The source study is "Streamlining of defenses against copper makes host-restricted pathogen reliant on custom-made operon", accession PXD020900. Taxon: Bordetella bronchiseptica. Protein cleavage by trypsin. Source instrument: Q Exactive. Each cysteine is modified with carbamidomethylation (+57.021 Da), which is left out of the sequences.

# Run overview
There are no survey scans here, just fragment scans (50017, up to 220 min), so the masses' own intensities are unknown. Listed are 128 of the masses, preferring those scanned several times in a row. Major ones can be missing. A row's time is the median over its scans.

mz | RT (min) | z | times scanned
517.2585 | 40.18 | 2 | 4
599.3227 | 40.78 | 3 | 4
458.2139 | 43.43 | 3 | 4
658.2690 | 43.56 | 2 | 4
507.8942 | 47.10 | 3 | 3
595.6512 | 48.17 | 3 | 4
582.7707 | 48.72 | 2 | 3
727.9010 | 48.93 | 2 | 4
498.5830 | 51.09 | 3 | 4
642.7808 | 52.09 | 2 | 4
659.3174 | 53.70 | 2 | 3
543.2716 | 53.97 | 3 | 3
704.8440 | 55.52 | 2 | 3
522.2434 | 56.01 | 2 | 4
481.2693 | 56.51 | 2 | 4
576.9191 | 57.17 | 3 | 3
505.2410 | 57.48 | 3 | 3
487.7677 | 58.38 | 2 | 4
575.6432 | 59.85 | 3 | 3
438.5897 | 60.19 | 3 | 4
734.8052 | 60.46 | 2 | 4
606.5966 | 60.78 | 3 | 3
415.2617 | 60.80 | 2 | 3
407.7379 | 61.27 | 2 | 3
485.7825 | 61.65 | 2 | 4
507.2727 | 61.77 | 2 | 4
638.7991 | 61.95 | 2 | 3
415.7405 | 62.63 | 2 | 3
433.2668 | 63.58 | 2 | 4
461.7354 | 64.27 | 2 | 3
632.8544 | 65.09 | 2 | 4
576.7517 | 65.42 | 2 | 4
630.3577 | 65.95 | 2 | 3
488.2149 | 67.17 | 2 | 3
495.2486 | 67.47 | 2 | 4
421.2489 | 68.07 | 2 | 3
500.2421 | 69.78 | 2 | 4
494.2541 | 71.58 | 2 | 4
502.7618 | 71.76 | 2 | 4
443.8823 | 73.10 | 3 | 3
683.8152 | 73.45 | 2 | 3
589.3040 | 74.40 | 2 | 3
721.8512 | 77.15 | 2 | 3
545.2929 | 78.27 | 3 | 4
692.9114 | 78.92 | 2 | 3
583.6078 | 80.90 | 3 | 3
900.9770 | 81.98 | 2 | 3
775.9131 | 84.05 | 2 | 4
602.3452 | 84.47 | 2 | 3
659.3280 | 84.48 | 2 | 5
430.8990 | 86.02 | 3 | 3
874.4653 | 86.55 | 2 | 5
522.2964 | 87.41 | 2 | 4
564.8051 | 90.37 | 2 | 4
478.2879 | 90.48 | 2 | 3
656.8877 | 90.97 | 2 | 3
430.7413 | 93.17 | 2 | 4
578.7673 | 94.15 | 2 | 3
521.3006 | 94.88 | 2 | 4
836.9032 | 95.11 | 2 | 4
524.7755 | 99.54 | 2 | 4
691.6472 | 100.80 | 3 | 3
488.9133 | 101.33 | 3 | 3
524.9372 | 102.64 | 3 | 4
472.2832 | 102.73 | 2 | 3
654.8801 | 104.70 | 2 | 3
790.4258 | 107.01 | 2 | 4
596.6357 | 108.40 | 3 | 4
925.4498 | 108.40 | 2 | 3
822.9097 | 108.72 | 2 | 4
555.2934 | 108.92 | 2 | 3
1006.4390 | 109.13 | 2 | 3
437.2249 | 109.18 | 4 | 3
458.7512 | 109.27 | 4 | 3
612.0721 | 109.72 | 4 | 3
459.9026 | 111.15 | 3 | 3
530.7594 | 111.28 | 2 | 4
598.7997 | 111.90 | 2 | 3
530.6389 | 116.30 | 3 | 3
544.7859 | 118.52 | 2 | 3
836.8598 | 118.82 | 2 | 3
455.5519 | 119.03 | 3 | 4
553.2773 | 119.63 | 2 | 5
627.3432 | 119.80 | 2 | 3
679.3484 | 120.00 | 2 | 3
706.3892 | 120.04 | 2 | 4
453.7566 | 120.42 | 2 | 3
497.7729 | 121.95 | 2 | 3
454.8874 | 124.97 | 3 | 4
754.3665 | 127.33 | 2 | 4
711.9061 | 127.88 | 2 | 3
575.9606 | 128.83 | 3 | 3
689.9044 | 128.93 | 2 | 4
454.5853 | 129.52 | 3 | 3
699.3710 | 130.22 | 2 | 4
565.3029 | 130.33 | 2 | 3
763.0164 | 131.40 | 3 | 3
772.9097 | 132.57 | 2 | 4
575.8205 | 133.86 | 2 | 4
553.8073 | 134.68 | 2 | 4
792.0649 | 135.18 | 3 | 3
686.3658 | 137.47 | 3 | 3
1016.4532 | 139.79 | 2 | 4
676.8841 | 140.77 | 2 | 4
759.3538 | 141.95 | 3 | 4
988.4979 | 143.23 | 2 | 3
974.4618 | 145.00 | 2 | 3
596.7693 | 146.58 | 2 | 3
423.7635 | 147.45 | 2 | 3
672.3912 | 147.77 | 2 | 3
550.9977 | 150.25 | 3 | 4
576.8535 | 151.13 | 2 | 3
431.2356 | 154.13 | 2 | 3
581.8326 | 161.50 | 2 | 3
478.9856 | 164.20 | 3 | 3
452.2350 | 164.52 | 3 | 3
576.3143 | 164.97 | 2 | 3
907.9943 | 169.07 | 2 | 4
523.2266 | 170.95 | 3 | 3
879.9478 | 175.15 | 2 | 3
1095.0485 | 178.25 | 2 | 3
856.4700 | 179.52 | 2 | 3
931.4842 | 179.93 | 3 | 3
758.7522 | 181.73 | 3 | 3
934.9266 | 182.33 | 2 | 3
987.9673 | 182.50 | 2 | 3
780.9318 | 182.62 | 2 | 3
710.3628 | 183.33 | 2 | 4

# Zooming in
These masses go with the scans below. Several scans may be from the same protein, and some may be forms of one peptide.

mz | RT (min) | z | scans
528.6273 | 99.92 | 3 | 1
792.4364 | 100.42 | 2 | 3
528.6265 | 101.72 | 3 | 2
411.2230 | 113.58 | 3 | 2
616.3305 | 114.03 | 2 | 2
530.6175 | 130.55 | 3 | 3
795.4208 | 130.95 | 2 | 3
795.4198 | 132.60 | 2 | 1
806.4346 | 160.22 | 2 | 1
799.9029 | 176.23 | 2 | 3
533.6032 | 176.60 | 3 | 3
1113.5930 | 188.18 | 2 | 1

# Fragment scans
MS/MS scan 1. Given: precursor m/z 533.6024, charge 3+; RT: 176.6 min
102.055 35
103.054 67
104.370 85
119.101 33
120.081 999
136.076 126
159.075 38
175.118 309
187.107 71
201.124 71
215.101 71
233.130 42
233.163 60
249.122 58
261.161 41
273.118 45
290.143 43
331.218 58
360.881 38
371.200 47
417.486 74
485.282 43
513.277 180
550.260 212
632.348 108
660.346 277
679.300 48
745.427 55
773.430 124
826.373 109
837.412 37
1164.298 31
Peptide candidates:
1. RVDAAFLFEPYDR (confident)
From: NMT1/THI5-like protein (L490_2849, A0ABR4RBE6)
Fragment annotation:
mz,ion
102.055,immonium E
120.081,b2-NH3 2+
136.076,immonium Y
175.118,y1
187.107,internal VD-CO
215.101,internal VD
233.163,internal FL-CO
261.161,internal FL
273.118,y2-NH3
290.143,y2
371.200,b3
485.282,a5
513.277,b5
550.260,y4
632.348,a6
660.346,b6
679.300,y5
773.430,b7
826.373,y6

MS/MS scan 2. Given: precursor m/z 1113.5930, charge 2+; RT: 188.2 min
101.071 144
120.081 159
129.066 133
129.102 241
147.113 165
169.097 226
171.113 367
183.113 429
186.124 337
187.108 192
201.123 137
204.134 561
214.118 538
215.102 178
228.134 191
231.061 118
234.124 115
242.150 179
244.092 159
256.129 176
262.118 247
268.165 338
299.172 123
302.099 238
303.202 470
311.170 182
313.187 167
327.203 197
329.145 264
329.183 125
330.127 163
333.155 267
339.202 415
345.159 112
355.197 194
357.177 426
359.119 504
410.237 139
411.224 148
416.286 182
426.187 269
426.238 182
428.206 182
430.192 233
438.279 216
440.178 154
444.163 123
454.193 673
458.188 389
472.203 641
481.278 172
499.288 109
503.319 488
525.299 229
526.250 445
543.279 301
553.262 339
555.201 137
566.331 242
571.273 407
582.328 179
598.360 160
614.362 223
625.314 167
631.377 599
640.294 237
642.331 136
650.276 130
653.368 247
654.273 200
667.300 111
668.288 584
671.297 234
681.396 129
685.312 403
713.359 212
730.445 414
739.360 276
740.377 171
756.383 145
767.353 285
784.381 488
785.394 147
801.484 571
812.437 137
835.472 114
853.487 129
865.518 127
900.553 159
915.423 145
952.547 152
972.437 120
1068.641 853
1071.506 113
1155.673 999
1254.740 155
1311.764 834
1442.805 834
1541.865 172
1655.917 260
Peptide candidates:
1. LGADDVNVMGVSPAVAVQSLVGK (confident)
From: NMT1/THI5-like protein (L490_2849, A0ABR4RBE6)
Fragment annotation:
mz,ion
101.071,immonium Q
129.066,internal GA
129.102,y1-H2O
147.113,y1
169.097,internal PA
171.113,b2
183.113,internal SL-H2O
186.124,y2-H2O
187.108,y2-NH3
201.123,internal SL
204.134,y2
214.118,internal VN
215.102,internal DV
228.134,internal VQ
231.061,internal DD
242.150,b3
244.092,internal GAD
256.129,internal SPA
268.165,internal PAV
299.172,internal AVQ
302.099,internal ADD
303.202,y3
313.187,internal VNV
329.145,internal DVN
329.183,a4
330.127,internal DDV
339.202,internal PAVA
345.159,internal NVM
355.197,internal VSPA
357.177,b4
359.119,internal GADD
416.286,y4
454.193,b5-H2O
472.203,b5
503.319,y5
543.279,a6
553.262,b6-H2O
566.331,internal PAVAVQ
571.273,b6
631.377,y6
667.300,b7-H2O
668.288,b7-NH3
685.312,b7
730.445,y7
756.383,a8
767.353,b8-NH3
784.381,b8
801.484,y8
900.553,y9
915.423,b9
972.437,b10
1068.641,y11
1071.506,b11
1155.673,y12
1254.740,y13
1311.764,y14
1442.805,y15
1541.865,y16
1655.917,y17

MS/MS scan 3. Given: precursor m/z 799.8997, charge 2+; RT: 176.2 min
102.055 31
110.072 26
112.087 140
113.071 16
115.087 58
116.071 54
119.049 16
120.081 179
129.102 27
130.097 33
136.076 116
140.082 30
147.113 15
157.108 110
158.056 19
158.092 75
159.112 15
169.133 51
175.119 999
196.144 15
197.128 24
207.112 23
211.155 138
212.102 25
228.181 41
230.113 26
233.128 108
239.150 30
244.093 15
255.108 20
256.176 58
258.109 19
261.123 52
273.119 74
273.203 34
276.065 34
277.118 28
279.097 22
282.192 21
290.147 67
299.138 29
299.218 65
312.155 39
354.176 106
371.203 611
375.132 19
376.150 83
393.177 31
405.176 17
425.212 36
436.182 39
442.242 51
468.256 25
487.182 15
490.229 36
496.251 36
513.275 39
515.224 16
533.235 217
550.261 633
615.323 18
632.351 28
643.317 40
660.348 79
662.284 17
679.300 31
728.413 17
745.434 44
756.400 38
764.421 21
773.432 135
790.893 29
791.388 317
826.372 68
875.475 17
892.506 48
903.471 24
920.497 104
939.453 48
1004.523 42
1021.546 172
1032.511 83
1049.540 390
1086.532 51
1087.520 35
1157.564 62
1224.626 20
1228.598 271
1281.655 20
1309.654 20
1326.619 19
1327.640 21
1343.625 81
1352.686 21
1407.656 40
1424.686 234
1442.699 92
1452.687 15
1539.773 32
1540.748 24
Same neutral mass as scan 1, in a different charge state and at about the same time. Shared peaks include that scan's b5, b6, b7, y1, y2, y4, y5 and y6.
Peptide candidates:
1. RVDAAFLFEPYDR (confident)
From: NMT1/THI5-like protein (L490_2849, A0ABR4RBE6)
Fragment annotation:
mz,ion
102.055,immonium E
112.087,immonium R-NH3
120.081,immonium F
136.076,immonium Y
157.108,y1-H2O
158.092,y1-NH3
175.119,y1
228.181,a2
233.128,internal PY-CO
239.150,b2-NH3
256.176,b2
258.109,internal DAA
261.123,internal PY
273.119,y2-NH3
277.118,internal FE
279.097,internal YD
290.147,y2
354.176,b3-NH3
371.203,b3
376.150,internal PYD
405.176,y6-NH3 2+
425.212,b4-NH3
436.182,y3-NH3
442.242,b4
496.251,b5-NH3
513.275,b5
533.235,y4-NH3
550.261,y4
632.351,a6
643.317,b6-NH3
660.348,b6
662.284,y5-NH3
679.300,y5
745.434,a7
756.400,b7-NH3
773.432,b7
790.893,precursor-H2O 2+
791.388,precursor-NH3 2+
826.372,y6
892.506,a8
903.471,b8-NH3
920.497,b8
939.453,y7
1021.546,a9
1032.511,b9-NH3
1049.540,b9
1086.532,y8
1157.564,y9
1228.598,y10
1281.655,a11
1309.654,b11
1343.625,y11
1407.656,b12-NH3
1424.686,b12
1442.699,y12

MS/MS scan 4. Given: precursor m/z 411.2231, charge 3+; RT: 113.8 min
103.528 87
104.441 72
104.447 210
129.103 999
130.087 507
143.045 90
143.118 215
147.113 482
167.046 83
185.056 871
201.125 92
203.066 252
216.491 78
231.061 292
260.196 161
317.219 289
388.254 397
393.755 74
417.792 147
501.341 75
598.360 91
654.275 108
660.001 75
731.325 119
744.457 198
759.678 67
Peptide candidates:
1. DDSGIKDIAGLK (confident)
From: NMT1/THI5-like protein (L490_2849, A0ABR4RBE6)
Fragment annotation:
mz,ion
129.103,y1-H2O
130.087,y1-NH3
147.113,y1
203.066,a2
231.061,b2
260.196,y2
317.219,y3
388.254,y4
501.341,y5
598.360,y6-H2O
731.325,b7
744.457,y7

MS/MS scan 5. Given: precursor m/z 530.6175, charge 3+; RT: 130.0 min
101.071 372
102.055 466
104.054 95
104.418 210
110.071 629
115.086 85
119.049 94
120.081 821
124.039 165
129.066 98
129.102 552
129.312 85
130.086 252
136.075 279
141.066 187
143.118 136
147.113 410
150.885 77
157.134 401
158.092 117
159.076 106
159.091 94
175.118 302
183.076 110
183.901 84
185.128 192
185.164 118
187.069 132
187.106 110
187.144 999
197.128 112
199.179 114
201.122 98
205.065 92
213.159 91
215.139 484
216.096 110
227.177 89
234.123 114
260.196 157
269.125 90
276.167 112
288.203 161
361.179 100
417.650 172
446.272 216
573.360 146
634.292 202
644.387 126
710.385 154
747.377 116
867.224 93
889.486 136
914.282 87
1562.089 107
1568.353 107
Peptide candidates:
1. TLASQAEGSTADVVLK (probable)
From: NMT1/THI5-like protein (L490_2849, A0ABR4RBE6)
Fragment annotation:
mz,ion
101.071,immonium Q
102.055,immonium E
129.102,y1-H2O
130.086,y1-NH3
147.113,y1
187.144,a2
197.128,b2-H2O
215.139,b2
260.196,y2
573.360,y5

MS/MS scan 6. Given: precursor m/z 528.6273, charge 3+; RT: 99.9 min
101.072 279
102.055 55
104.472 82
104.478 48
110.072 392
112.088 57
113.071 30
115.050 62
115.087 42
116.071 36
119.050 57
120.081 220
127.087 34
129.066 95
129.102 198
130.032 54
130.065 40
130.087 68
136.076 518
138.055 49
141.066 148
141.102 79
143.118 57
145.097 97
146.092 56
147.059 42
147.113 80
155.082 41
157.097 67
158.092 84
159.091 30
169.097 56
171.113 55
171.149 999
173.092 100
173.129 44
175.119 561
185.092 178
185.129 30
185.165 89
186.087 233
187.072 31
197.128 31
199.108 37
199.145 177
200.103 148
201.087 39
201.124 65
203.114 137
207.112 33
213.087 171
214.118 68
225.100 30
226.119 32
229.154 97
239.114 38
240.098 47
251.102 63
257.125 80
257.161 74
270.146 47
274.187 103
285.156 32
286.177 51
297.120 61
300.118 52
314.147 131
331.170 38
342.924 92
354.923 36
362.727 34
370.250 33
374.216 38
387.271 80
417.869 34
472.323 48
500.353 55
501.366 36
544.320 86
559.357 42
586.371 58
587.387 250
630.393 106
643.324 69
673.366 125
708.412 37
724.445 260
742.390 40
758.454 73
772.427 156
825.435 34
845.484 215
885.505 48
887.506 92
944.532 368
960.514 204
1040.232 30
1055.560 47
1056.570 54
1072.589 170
Peptide candidates:
1. VVGGAQQGYHSLLVR (confident)
From: NMT1/THI5-like protein (L490_2849, A0ABR4RBE6)
Fragment annotation:
mz,ion
101.072,immonium Q
110.072,immonium H
112.088,immonium R-NH3
115.050,internal GG
129.066,internal GA
129.102,internal VG-CO
136.076,immonium Y
157.097,internal VG
158.092,y1-NH3
171.149,a2
173.129,internal SL-CO
175.119,y1
186.087,internal QG
199.145,b2
200.103,internal AQ
201.124,internal SL
214.118,internal VGG
225.100,internal HS
257.125,internal QQ
257.161,y2-NH3
274.187,y2
285.156,internal VGGA
314.147,internal QQG
362.727,y6 2+
387.271,y3
500.353,y4
587.387,y5
724.445,y6
887.506,y7
944.532,y8
1055.560,y9-NH3
1056.570,y9-NH3 isotope
1072.589,y9

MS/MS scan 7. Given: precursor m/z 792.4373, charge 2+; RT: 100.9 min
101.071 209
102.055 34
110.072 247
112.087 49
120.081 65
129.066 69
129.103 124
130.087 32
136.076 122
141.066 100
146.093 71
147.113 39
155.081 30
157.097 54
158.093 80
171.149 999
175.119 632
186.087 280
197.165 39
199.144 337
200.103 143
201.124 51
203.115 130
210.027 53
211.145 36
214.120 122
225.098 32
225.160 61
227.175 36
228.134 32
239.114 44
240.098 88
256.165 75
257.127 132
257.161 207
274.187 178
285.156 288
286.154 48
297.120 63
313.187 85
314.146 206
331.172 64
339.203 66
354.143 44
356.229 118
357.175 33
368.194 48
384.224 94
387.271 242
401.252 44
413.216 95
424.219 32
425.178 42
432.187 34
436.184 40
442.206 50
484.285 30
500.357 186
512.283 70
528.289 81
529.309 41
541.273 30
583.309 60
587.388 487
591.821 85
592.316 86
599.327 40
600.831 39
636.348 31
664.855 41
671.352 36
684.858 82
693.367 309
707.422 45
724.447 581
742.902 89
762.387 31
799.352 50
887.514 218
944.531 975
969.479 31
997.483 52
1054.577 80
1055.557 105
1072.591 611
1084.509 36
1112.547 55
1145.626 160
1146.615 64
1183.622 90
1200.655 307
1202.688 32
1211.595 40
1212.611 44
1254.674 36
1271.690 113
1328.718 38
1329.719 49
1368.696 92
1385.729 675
The same neutral mass as scan 6, in a different charge state. The peaks in common include scan 6's y2, y3, y4, y5, y6, y7, y8 and y9.
Peptide candidates:
1. VVGGAQQGYHSLLVR (confident)
From: NMT1/THI5-like protein (L490_2849, A0ABR4RBE6)
Fragment annotation:
mz,ion
101.071,immonium Q
110.072,immonium H
112.087,immonium R-NH3
129.066,internal GA
129.103,internal VG-CO
136.076,immonium Y
157.097,internal VG
158.093,y1-NH3
171.149,a2
175.119,y1
186.087,internal QG
199.144,b2
200.103,internal AQ
201.124,internal SL
214.120,internal VGG
225.098,internal HS
227.175,internal LL
256.165,b3
257.127,internal QQ
257.161,y2-NH3
274.187,y2
285.156,internal VGGA
313.187,b4
314.146,internal QQG
356.229,a5
384.224,b5
387.271,y3
484.285,a6
500.357,y4
512.283,b6
528.289,y9-NH3 2+
587.388,y5
591.821,y10-H2O 2+
592.316,y10-NH3 2+
600.831,y10 2+
636.348,y11 2+
664.855,y12 2+
684.858,y13-NH3 2+
693.367,y13 2+
707.422,y6-NH3
724.447,y6
742.902,y14 2+
887.514,y7
944.531,y8
997.483,b10
1054.577,y9-H2O
1055.557,y9-NH3
1072.591,y9
1084.509,b11
1183.622,y10-NH3
1200.655,y10
1271.690,y11
1328.718,y12
1329.719,y12 isotope
1368.696,y13-NH3
1385.729,y13

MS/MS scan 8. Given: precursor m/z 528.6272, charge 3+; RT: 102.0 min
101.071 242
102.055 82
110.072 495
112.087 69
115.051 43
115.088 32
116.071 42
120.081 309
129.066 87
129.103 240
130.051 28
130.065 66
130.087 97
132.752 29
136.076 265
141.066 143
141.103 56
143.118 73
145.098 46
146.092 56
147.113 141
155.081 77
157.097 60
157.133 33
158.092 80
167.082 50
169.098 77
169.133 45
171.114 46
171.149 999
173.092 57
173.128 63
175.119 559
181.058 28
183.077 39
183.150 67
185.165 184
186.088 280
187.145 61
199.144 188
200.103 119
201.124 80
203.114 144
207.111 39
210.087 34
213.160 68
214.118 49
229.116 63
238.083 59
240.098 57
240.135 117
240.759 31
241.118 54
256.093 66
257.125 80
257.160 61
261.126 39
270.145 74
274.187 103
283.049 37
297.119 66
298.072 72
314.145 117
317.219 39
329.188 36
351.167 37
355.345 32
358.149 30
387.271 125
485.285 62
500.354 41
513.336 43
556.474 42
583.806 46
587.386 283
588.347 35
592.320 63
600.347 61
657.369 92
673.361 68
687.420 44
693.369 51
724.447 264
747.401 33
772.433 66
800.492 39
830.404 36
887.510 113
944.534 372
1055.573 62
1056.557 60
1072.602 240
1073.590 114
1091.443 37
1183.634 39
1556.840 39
Same neutral mass as scan 7, at another charge. Shared peaks include that scan's y2, y3, y4, y5, y6, y7, y8 and y13 2+.
Peptide candidates:
1. VVGGAQQGYHSLLVR (confident)
From: NMT1/THI5-like protein (L490_2849, A0ABR4RBE6)
Fragment annotation:
mz,ion
101.071,immonium Q
110.072,immonium H
112.087,immonium R-NH3
115.051,internal GG
129.066,internal GA
129.103,internal VG-CO
136.076,immonium Y
157.097,internal VG
158.092,y1-NH3
171.149,a2
173.128,internal SL-CO
175.119,y1
185.165,internal LV-CO
186.088,internal QG
199.144,b2
200.103,internal AQ
201.124,internal SL
213.160,internal LV
214.118,internal VGG
257.125,internal QQ
257.160,y2-NH3
274.187,y2
314.145,internal QQG
358.149,internal GYH
387.271,y3
500.354,y4
587.386,y5
592.320,y10-NH3 2+
693.369,y13 2+
724.447,y6
887.510,y7
944.534,y8
1055.573,y9-NH3
1183.634,y10-NH3

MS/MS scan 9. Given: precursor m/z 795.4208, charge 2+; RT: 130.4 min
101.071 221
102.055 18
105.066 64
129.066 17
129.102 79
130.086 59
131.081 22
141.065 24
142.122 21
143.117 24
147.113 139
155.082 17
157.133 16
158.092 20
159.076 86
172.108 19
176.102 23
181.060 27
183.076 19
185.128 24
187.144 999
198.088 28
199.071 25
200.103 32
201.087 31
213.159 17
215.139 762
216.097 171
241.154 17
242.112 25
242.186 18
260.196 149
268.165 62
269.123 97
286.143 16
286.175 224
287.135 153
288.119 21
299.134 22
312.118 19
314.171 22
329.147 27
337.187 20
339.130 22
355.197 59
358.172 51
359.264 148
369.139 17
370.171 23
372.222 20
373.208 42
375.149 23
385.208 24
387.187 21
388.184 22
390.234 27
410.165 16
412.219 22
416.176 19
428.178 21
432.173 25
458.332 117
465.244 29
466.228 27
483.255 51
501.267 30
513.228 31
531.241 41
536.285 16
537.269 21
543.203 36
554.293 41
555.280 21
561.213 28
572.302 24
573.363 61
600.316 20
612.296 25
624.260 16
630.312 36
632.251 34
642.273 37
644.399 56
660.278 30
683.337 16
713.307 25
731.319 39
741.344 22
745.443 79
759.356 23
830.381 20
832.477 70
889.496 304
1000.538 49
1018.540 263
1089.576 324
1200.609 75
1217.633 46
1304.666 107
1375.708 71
Same neutral mass as scan 5, at another charge and at about the same time. Shared peaks include scan 5's b2, y1, y2 and y5.
Peptide candidates:
1. TLASQAEGSTADVVLK (confident)
From: NMT1/THI5-like protein (L490_2849, A0ABR4RBE6)
Fragment annotation:
mz,ion
101.071,immonium Q
102.055,immonium E
129.102,y1-H2O
130.086,y1-NH3
131.081,internal AS-CO
141.065,internal AS-H2O
147.113,y1
157.133,internal LA-CO
159.076,internal AS
172.108,internal QA-CO
183.076,internal AE-H2O
185.128,internal LA
187.144,a2
198.088,internal SQ-H2O
200.103,internal QA
201.087,internal AE
213.159,internal VL
215.139,b2
216.097,internal SQ
242.186,y2-H2O
260.196,y2
268.165,b3-H2O
269.123,internal ASQ-H2O
286.175,b3
287.135,internal ASQ
288.119,internal TAD
314.171,internal DVV
329.147,internal QAE
355.197,b4-H2O
358.172,internal ASQA
359.264,y3
373.208,b4
375.149,internal EGST
385.208,internal ADVV
387.187,internal TADV
416.176,internal SQAE
458.332,y4
483.255,b5-H2O
501.267,b5
536.285,y11-H2O 2+
554.293,b6-H2O
555.280,b6-NH3
572.302,b6
573.363,y5
600.316,y12-H2O 2+
644.399,y6
683.337,b7-H2O
741.344,b8-NH3
745.443,y7
832.477,y8
889.496,y9
1000.538,y10-H2O
1018.540,y10
1089.576,y11
1200.609,y12-NH3
1217.633,y12
1304.666,y13
1375.708,y14

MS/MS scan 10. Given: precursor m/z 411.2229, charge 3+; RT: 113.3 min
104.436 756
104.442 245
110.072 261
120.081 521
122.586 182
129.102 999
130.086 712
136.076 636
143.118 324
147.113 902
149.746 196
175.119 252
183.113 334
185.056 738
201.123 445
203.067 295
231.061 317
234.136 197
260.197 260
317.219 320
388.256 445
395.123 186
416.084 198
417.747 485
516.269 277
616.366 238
The same precursor as scan 4. The peaks in common include scan 4's b2, y1, y2, y3 and y4.
Peptide candidates:
1. DDSGIKDIAGLK (confident)
From: NMT1/THI5-like protein (L490_2849, A0ABR4RBE6)
Fragment annotation:
mz,ion
129.102,y1-H2O
130.086,y1-NH3
147.113,y1
203.067,a2
231.061,b2
260.197,y2
317.219,y3
388.256,y4
616.366,y6

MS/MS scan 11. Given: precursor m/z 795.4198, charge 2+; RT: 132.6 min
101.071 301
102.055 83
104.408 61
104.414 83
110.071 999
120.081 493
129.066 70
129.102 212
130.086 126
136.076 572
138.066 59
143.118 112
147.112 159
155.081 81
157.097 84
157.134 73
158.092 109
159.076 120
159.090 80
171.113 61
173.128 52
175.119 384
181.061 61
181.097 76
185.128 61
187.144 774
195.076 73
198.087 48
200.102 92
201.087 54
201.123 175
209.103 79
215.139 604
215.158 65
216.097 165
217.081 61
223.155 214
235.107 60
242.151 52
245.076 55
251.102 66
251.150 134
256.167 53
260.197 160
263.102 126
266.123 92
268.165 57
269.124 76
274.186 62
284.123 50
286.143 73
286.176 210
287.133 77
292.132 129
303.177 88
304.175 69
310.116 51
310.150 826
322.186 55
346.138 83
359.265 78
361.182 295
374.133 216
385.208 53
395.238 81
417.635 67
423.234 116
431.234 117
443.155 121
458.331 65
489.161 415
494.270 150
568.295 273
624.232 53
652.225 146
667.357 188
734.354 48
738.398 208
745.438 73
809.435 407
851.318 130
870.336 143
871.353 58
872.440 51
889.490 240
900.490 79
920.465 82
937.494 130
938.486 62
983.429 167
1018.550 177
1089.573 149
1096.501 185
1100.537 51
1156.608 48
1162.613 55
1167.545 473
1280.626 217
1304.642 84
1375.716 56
The same precursor as scan 9, but 2 min later. Recurring here: scan 9's y2, y3, y4, y7, y9, y10, y11 and y14.
Peptide candidates:
1. TLASQAEGSTADVVLK (confident)
From: NMT1/THI5-like protein (L490_2849, A0ABR4RBE6)
Fragment annotation:
mz,ion
101.071,immonium Q
102.055,immonium E
129.102,y1-H2O
130.086,y1-NH3
147.112,y1
187.144,a2
215.139,b2
260.197,y2
268.165,b3-H2O
286.176,b3
359.265,y3
458.331,y4
745.438,y7
889.490,y9
1018.550,y10
1089.573,y11
1375.716,y14
Probable second peptide in the scan: TAHIALLCYADGER, 2+, precursor 795.39. Ions: y1 175.119, b3 310.150, y3 361.182, b4 423.234, b5 494.270, y7 870.336, y8 983.429, y9 1096.501, y10 1167.545, y11 1280.626

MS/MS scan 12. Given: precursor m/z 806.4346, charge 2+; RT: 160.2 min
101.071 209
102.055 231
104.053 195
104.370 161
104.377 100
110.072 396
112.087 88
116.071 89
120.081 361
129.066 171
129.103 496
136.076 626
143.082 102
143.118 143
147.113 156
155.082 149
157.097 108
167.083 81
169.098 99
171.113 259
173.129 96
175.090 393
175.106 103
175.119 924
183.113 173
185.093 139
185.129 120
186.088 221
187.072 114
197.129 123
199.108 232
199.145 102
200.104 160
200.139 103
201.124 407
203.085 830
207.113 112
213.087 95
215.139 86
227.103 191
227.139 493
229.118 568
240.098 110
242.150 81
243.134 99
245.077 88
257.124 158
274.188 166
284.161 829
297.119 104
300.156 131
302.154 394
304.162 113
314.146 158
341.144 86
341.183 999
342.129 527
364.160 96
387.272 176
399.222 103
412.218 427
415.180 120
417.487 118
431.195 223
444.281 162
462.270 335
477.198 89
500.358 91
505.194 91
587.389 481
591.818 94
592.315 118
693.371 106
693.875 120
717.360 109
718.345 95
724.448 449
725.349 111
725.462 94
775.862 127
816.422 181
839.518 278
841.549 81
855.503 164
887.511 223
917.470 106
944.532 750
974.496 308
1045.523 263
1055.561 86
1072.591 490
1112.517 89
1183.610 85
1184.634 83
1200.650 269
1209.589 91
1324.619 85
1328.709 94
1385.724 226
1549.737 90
Against scan 6, this peptide measures about 27.99 Da heavier. The peaks in common include scan 6's y2, y3, y4, y5, y6, y7, y8 and y9. Moved by the same mass: that scan's b2 to 227.139.
Peptide candidates:
1. [Formyl]-VVGGAQQGYHSLLVR (probable)
From: NMT1/THI5-like protein (L490_2849, A0ABR4RBE6)
Fragment annotation:
mz,ion
101.071,immonium Q
110.072,immonium H
112.087,immonium R-NH3
129.066,internal GA
129.103,internal VG-CO
136.076,immonium Y
157.097,internal VG
173.129,internal SL-CO
175.119,y1
183.113,internal SL-H2O
186.088,internal QG
199.145,a2
200.104,internal AQ
201.124,internal SL
227.139,b2
257.124,internal QQ
274.188,y2
284.161,b3
314.146,internal QQG
341.183,b4
387.272,y3
412.218,b5
500.358,y4
587.389,y5
591.818,y10-H2O 2+
592.315,y10-NH3 2+
693.371,y13 2+
693.875,y13 2+ isotope
724.448,y6
887.511,y7
944.532,y8
1055.561,y9-NH3
1072.591,y9
1112.517,b11
1200.650,y10
1328.709,y12
1385.724,y13

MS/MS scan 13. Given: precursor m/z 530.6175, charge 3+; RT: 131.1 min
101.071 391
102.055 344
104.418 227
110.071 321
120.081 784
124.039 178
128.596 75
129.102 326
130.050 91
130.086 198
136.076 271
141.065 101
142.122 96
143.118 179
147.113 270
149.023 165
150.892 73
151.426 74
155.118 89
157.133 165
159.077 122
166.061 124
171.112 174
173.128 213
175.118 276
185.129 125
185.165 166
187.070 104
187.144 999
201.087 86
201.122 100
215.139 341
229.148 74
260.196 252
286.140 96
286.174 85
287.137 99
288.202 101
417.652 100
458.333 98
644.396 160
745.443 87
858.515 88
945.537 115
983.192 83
The same precursor as scan 5. Shared peaks include scan 5's b2, y1 and y2.
Peptide candidates:
1. TLASQAEGSTADVVLK (probable)
From: NMT1/THI5-like protein (L490_2849, A0ABR4RBE6)
Fragment annotation:
mz,ion
101.071,immonium Q
102.055,immonium E
129.102,y1-H2O
130.086,y1-NH3
147.113,y1
187.144,a2
215.139,b2
260.196,y2
286.140,internal ADV
286.174,b3
458.333,y4
644.396,y6
745.443,y7

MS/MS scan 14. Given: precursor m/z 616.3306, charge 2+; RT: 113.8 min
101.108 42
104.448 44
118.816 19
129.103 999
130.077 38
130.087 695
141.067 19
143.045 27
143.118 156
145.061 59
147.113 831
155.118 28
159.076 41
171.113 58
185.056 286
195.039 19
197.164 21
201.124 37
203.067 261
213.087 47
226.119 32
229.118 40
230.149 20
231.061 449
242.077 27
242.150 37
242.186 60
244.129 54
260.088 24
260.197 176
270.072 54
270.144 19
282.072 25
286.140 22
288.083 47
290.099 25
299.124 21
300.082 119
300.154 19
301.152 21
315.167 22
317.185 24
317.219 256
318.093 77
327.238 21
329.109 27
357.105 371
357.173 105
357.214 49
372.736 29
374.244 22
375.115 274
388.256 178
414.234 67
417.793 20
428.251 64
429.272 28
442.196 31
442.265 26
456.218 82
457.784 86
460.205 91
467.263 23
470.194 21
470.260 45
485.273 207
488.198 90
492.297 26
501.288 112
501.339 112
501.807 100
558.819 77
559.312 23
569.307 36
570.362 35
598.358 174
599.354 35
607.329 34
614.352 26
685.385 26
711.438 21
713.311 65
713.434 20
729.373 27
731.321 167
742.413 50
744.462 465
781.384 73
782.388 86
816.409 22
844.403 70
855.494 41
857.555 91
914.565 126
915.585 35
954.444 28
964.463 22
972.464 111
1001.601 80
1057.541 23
The same neutral mass as scan 10, at another charge and at about the same time. Shared peaks include that scan's b2, y1, y2, y3 and y4.
Peptide candidates:
1. DDSGIKDIAGLK (confident)
From: NMT1/THI5-like protein (L490_2849, A0ABR4RBE6)
Fragment annotation:
mz,ion
101.108,immonium K
129.103,y1-H2O
130.087,y1-NH3
143.118,internal GI-CO
145.061,internal SG
147.113,y1
171.113,internal GI
201.124,internal DI-CO
203.067,a2
229.118,internal DI
231.061,b2
242.077,internal DSG-H2O
242.150,internal IAG
242.186,y2-H2O
244.129,internal KD
260.088,internal DSG
260.197,y2
290.099,a3
300.082,b3-H2O
300.154,internal DIA
317.219,y3
318.093,b3
357.105,b4-H2O
357.214,internal IKD
372.736,y7 2+
375.115,b4
388.256,y4
414.234,internal GIKD
428.251,internal KDIA
429.272,y8 2+
457.784,y9 2+
460.205,a5
470.194,b5-H2O
488.198,b5
492.297,y10-H2O 2+
501.339,y5
558.819,y11 2+
598.358,y6-H2O
607.329,precursor-H2O 2+
713.311,b7-H2O
731.321,b7
744.462,y7
816.409,a8
844.403,b8
857.555,y8
914.565,y9
954.444,b10-H2O
972.464,b10
1001.601,y10

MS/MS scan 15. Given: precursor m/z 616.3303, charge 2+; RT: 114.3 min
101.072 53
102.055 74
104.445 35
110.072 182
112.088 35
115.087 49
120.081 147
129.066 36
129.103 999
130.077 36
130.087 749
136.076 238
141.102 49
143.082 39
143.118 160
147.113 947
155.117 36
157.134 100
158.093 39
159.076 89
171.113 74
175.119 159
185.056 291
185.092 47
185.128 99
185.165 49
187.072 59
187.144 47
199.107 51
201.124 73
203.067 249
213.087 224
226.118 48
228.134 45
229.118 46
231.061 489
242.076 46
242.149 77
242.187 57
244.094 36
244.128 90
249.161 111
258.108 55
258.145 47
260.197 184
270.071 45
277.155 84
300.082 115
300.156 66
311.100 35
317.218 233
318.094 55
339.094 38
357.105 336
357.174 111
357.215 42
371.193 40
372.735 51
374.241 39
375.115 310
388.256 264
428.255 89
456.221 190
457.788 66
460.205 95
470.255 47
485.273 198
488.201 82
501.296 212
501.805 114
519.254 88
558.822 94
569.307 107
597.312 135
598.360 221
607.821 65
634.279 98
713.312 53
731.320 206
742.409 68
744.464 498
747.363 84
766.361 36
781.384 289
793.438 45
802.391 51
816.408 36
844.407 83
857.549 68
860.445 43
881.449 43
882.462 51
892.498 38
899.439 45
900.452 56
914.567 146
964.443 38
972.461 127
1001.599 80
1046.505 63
Same precursor as scan 14. The peaks in common include that scan's y4, y7, y7 2+, y8, y9, y9 2+, y10 and y11 2+.
Peptide candidates:
1. DDSGIKDIAGLK (confident)
From: NMT1/THI5-like protein (L490_2849, A0ABR4RBE6)
Fragment annotation:
mz,ion
101.072,internal AG-CO
129.066,internal AG
129.103,y1-H2O
130.087,y1-NH3
143.118,internal GI-CO
147.113,y1
171.113,internal GI
201.124,internal DI-CO
203.067,a2
229.118,internal DI
231.061,b2
242.187,y2-H2O
244.128,internal KD
258.145,internal SGI
260.197,y2
300.082,b3-H2O
300.156,internal DIA
317.218,y3
318.094,b3
357.105,b4-H2O
357.174,internal DIAG
357.215,internal IKD
372.735,y7 2+
375.115,b4
388.256,y4
457.788,y9 2+
460.205,a5
488.201,b5
558.822,y11 2+
598.360,y6-H2O
607.821,precursor-NH3 2+
713.312,b7-H2O
731.320,b7
744.464,y7
816.408,a8
844.407,b8
857.549,y8
914.567,y9
972.461,b10
1001.599,y10
Probable second peptide in the scan: LAGELIDASEGR, 2+, precursor 615.82. Ions: y1 175.119, b2 185.128, b3 242.149, b4 371.193, y5 519.254, y6 634.279, y7 747.363, y8 860.445, y10 1046.505

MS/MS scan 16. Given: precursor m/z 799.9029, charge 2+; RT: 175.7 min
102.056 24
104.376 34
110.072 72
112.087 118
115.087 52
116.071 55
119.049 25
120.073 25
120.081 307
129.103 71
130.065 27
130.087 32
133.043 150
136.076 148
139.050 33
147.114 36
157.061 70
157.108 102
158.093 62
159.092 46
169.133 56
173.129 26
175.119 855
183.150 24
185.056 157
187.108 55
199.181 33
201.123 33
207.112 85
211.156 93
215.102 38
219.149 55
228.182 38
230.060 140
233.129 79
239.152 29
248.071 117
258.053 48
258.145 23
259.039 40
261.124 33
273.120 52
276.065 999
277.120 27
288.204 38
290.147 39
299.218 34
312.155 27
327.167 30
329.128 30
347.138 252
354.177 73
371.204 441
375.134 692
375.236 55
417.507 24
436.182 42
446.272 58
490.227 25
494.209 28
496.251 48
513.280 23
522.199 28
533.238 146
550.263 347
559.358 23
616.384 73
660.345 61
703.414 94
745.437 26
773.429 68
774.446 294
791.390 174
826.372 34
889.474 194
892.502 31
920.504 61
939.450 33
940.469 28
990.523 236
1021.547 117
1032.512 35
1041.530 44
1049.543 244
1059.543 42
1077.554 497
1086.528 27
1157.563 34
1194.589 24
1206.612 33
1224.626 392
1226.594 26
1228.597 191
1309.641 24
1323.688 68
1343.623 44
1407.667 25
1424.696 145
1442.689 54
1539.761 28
Same neutral mass as scan 1, at another charge. Shared peaks include that scan's b3, b5, b6, b7, y1, y2, y4 and y6.
Peptide candidates:
1. RVDAAFLFEPYDR (confident)
From: NMT1/THI5-like protein (L490_2849, A0ABR4RBE6)
Fragment annotation:
mz,ion
102.056,immonium E
112.087,immonium R-NH3
120.081,immonium F
136.076,immonium Y
157.108,y1-H2O
158.093,y1-NH3
175.119,y1
228.182,a2
239.152,b2-NH3
273.120,y2-NH3
290.147,y2
354.177,b3-NH3
371.204,b3
436.182,y3-NH3
496.251,b5-NH3
513.280,b5
533.238,y4-NH3
550.263,y4
660.345,b6
745.437,a7
773.429,b7
791.390,precursor-NH3 2+
826.372,y6
892.502,a8
920.504,b8
939.450,y7
1021.547,a9
1032.512,b9-NH3
1049.543,b9
1086.528,y8
1157.563,y9
1228.597,y10
1309.641,b11
1343.623,y11
1407.667,b12-NH3
1424.696,b12
1442.689,y12

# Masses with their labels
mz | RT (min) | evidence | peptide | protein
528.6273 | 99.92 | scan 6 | VVGGAQQGYHSLLVR | NMT1/THI5-like protein (A0ABR4RBE6)
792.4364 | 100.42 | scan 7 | VVGGAQQGYHSLLVR | NMT1/THI5-like protein (A0ABR4RBE6)
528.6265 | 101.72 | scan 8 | VVGGAQQGYHSLLVR | NMT1/THI5-like protein (A0ABR4RBE6)
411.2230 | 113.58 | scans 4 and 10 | DDSGIKDIAGLK | NMT1/THI5-like protein (A0ABR4RBE6)
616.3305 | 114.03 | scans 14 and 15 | DDSGIKDIAGLK | NMT1/THI5-like protein (A0ABR4RBE6)
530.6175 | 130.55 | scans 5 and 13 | TLASQAEGSTADVVLK | NMT1/THI5-like protein (A0ABR4RBE6)
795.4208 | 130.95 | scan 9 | TLASQAEGSTADVVLK | NMT1/THI5-like protein (A0ABR4RBE6)
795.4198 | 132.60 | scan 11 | TLASQAEGSTADVVLK | NMT1/THI5-like protein (A0ABR4RBE6)
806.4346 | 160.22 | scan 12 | [Formyl]-VVGGAQQGYHSLLVR | NMT1/THI5-like protein (A0ABR4RBE6)
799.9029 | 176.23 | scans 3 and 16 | RVDAAFLFEPYDR | NMT1/THI5-like protein (A0ABR4RBE6)
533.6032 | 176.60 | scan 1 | RVDAAFLFEPYDR | NMT1/THI5-like protein (A0ABR4RBE6)
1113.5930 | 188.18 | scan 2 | LGADDVNVMGVSPAVAVQSLVGK | NMT1/THI5-like protein (A0ABR4RBE6)

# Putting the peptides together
- Scans 1, 2, 3, 4, 5, 6, 7, 8, 9, 10, 11, 12, 13, 14, 15 and 16: 5 peptides of NMT1/THI5-like protein (L490_2849, A0ABR4RBE6). These scans cover residues 98-124, 127-142 and 151-186 of its 332 residues.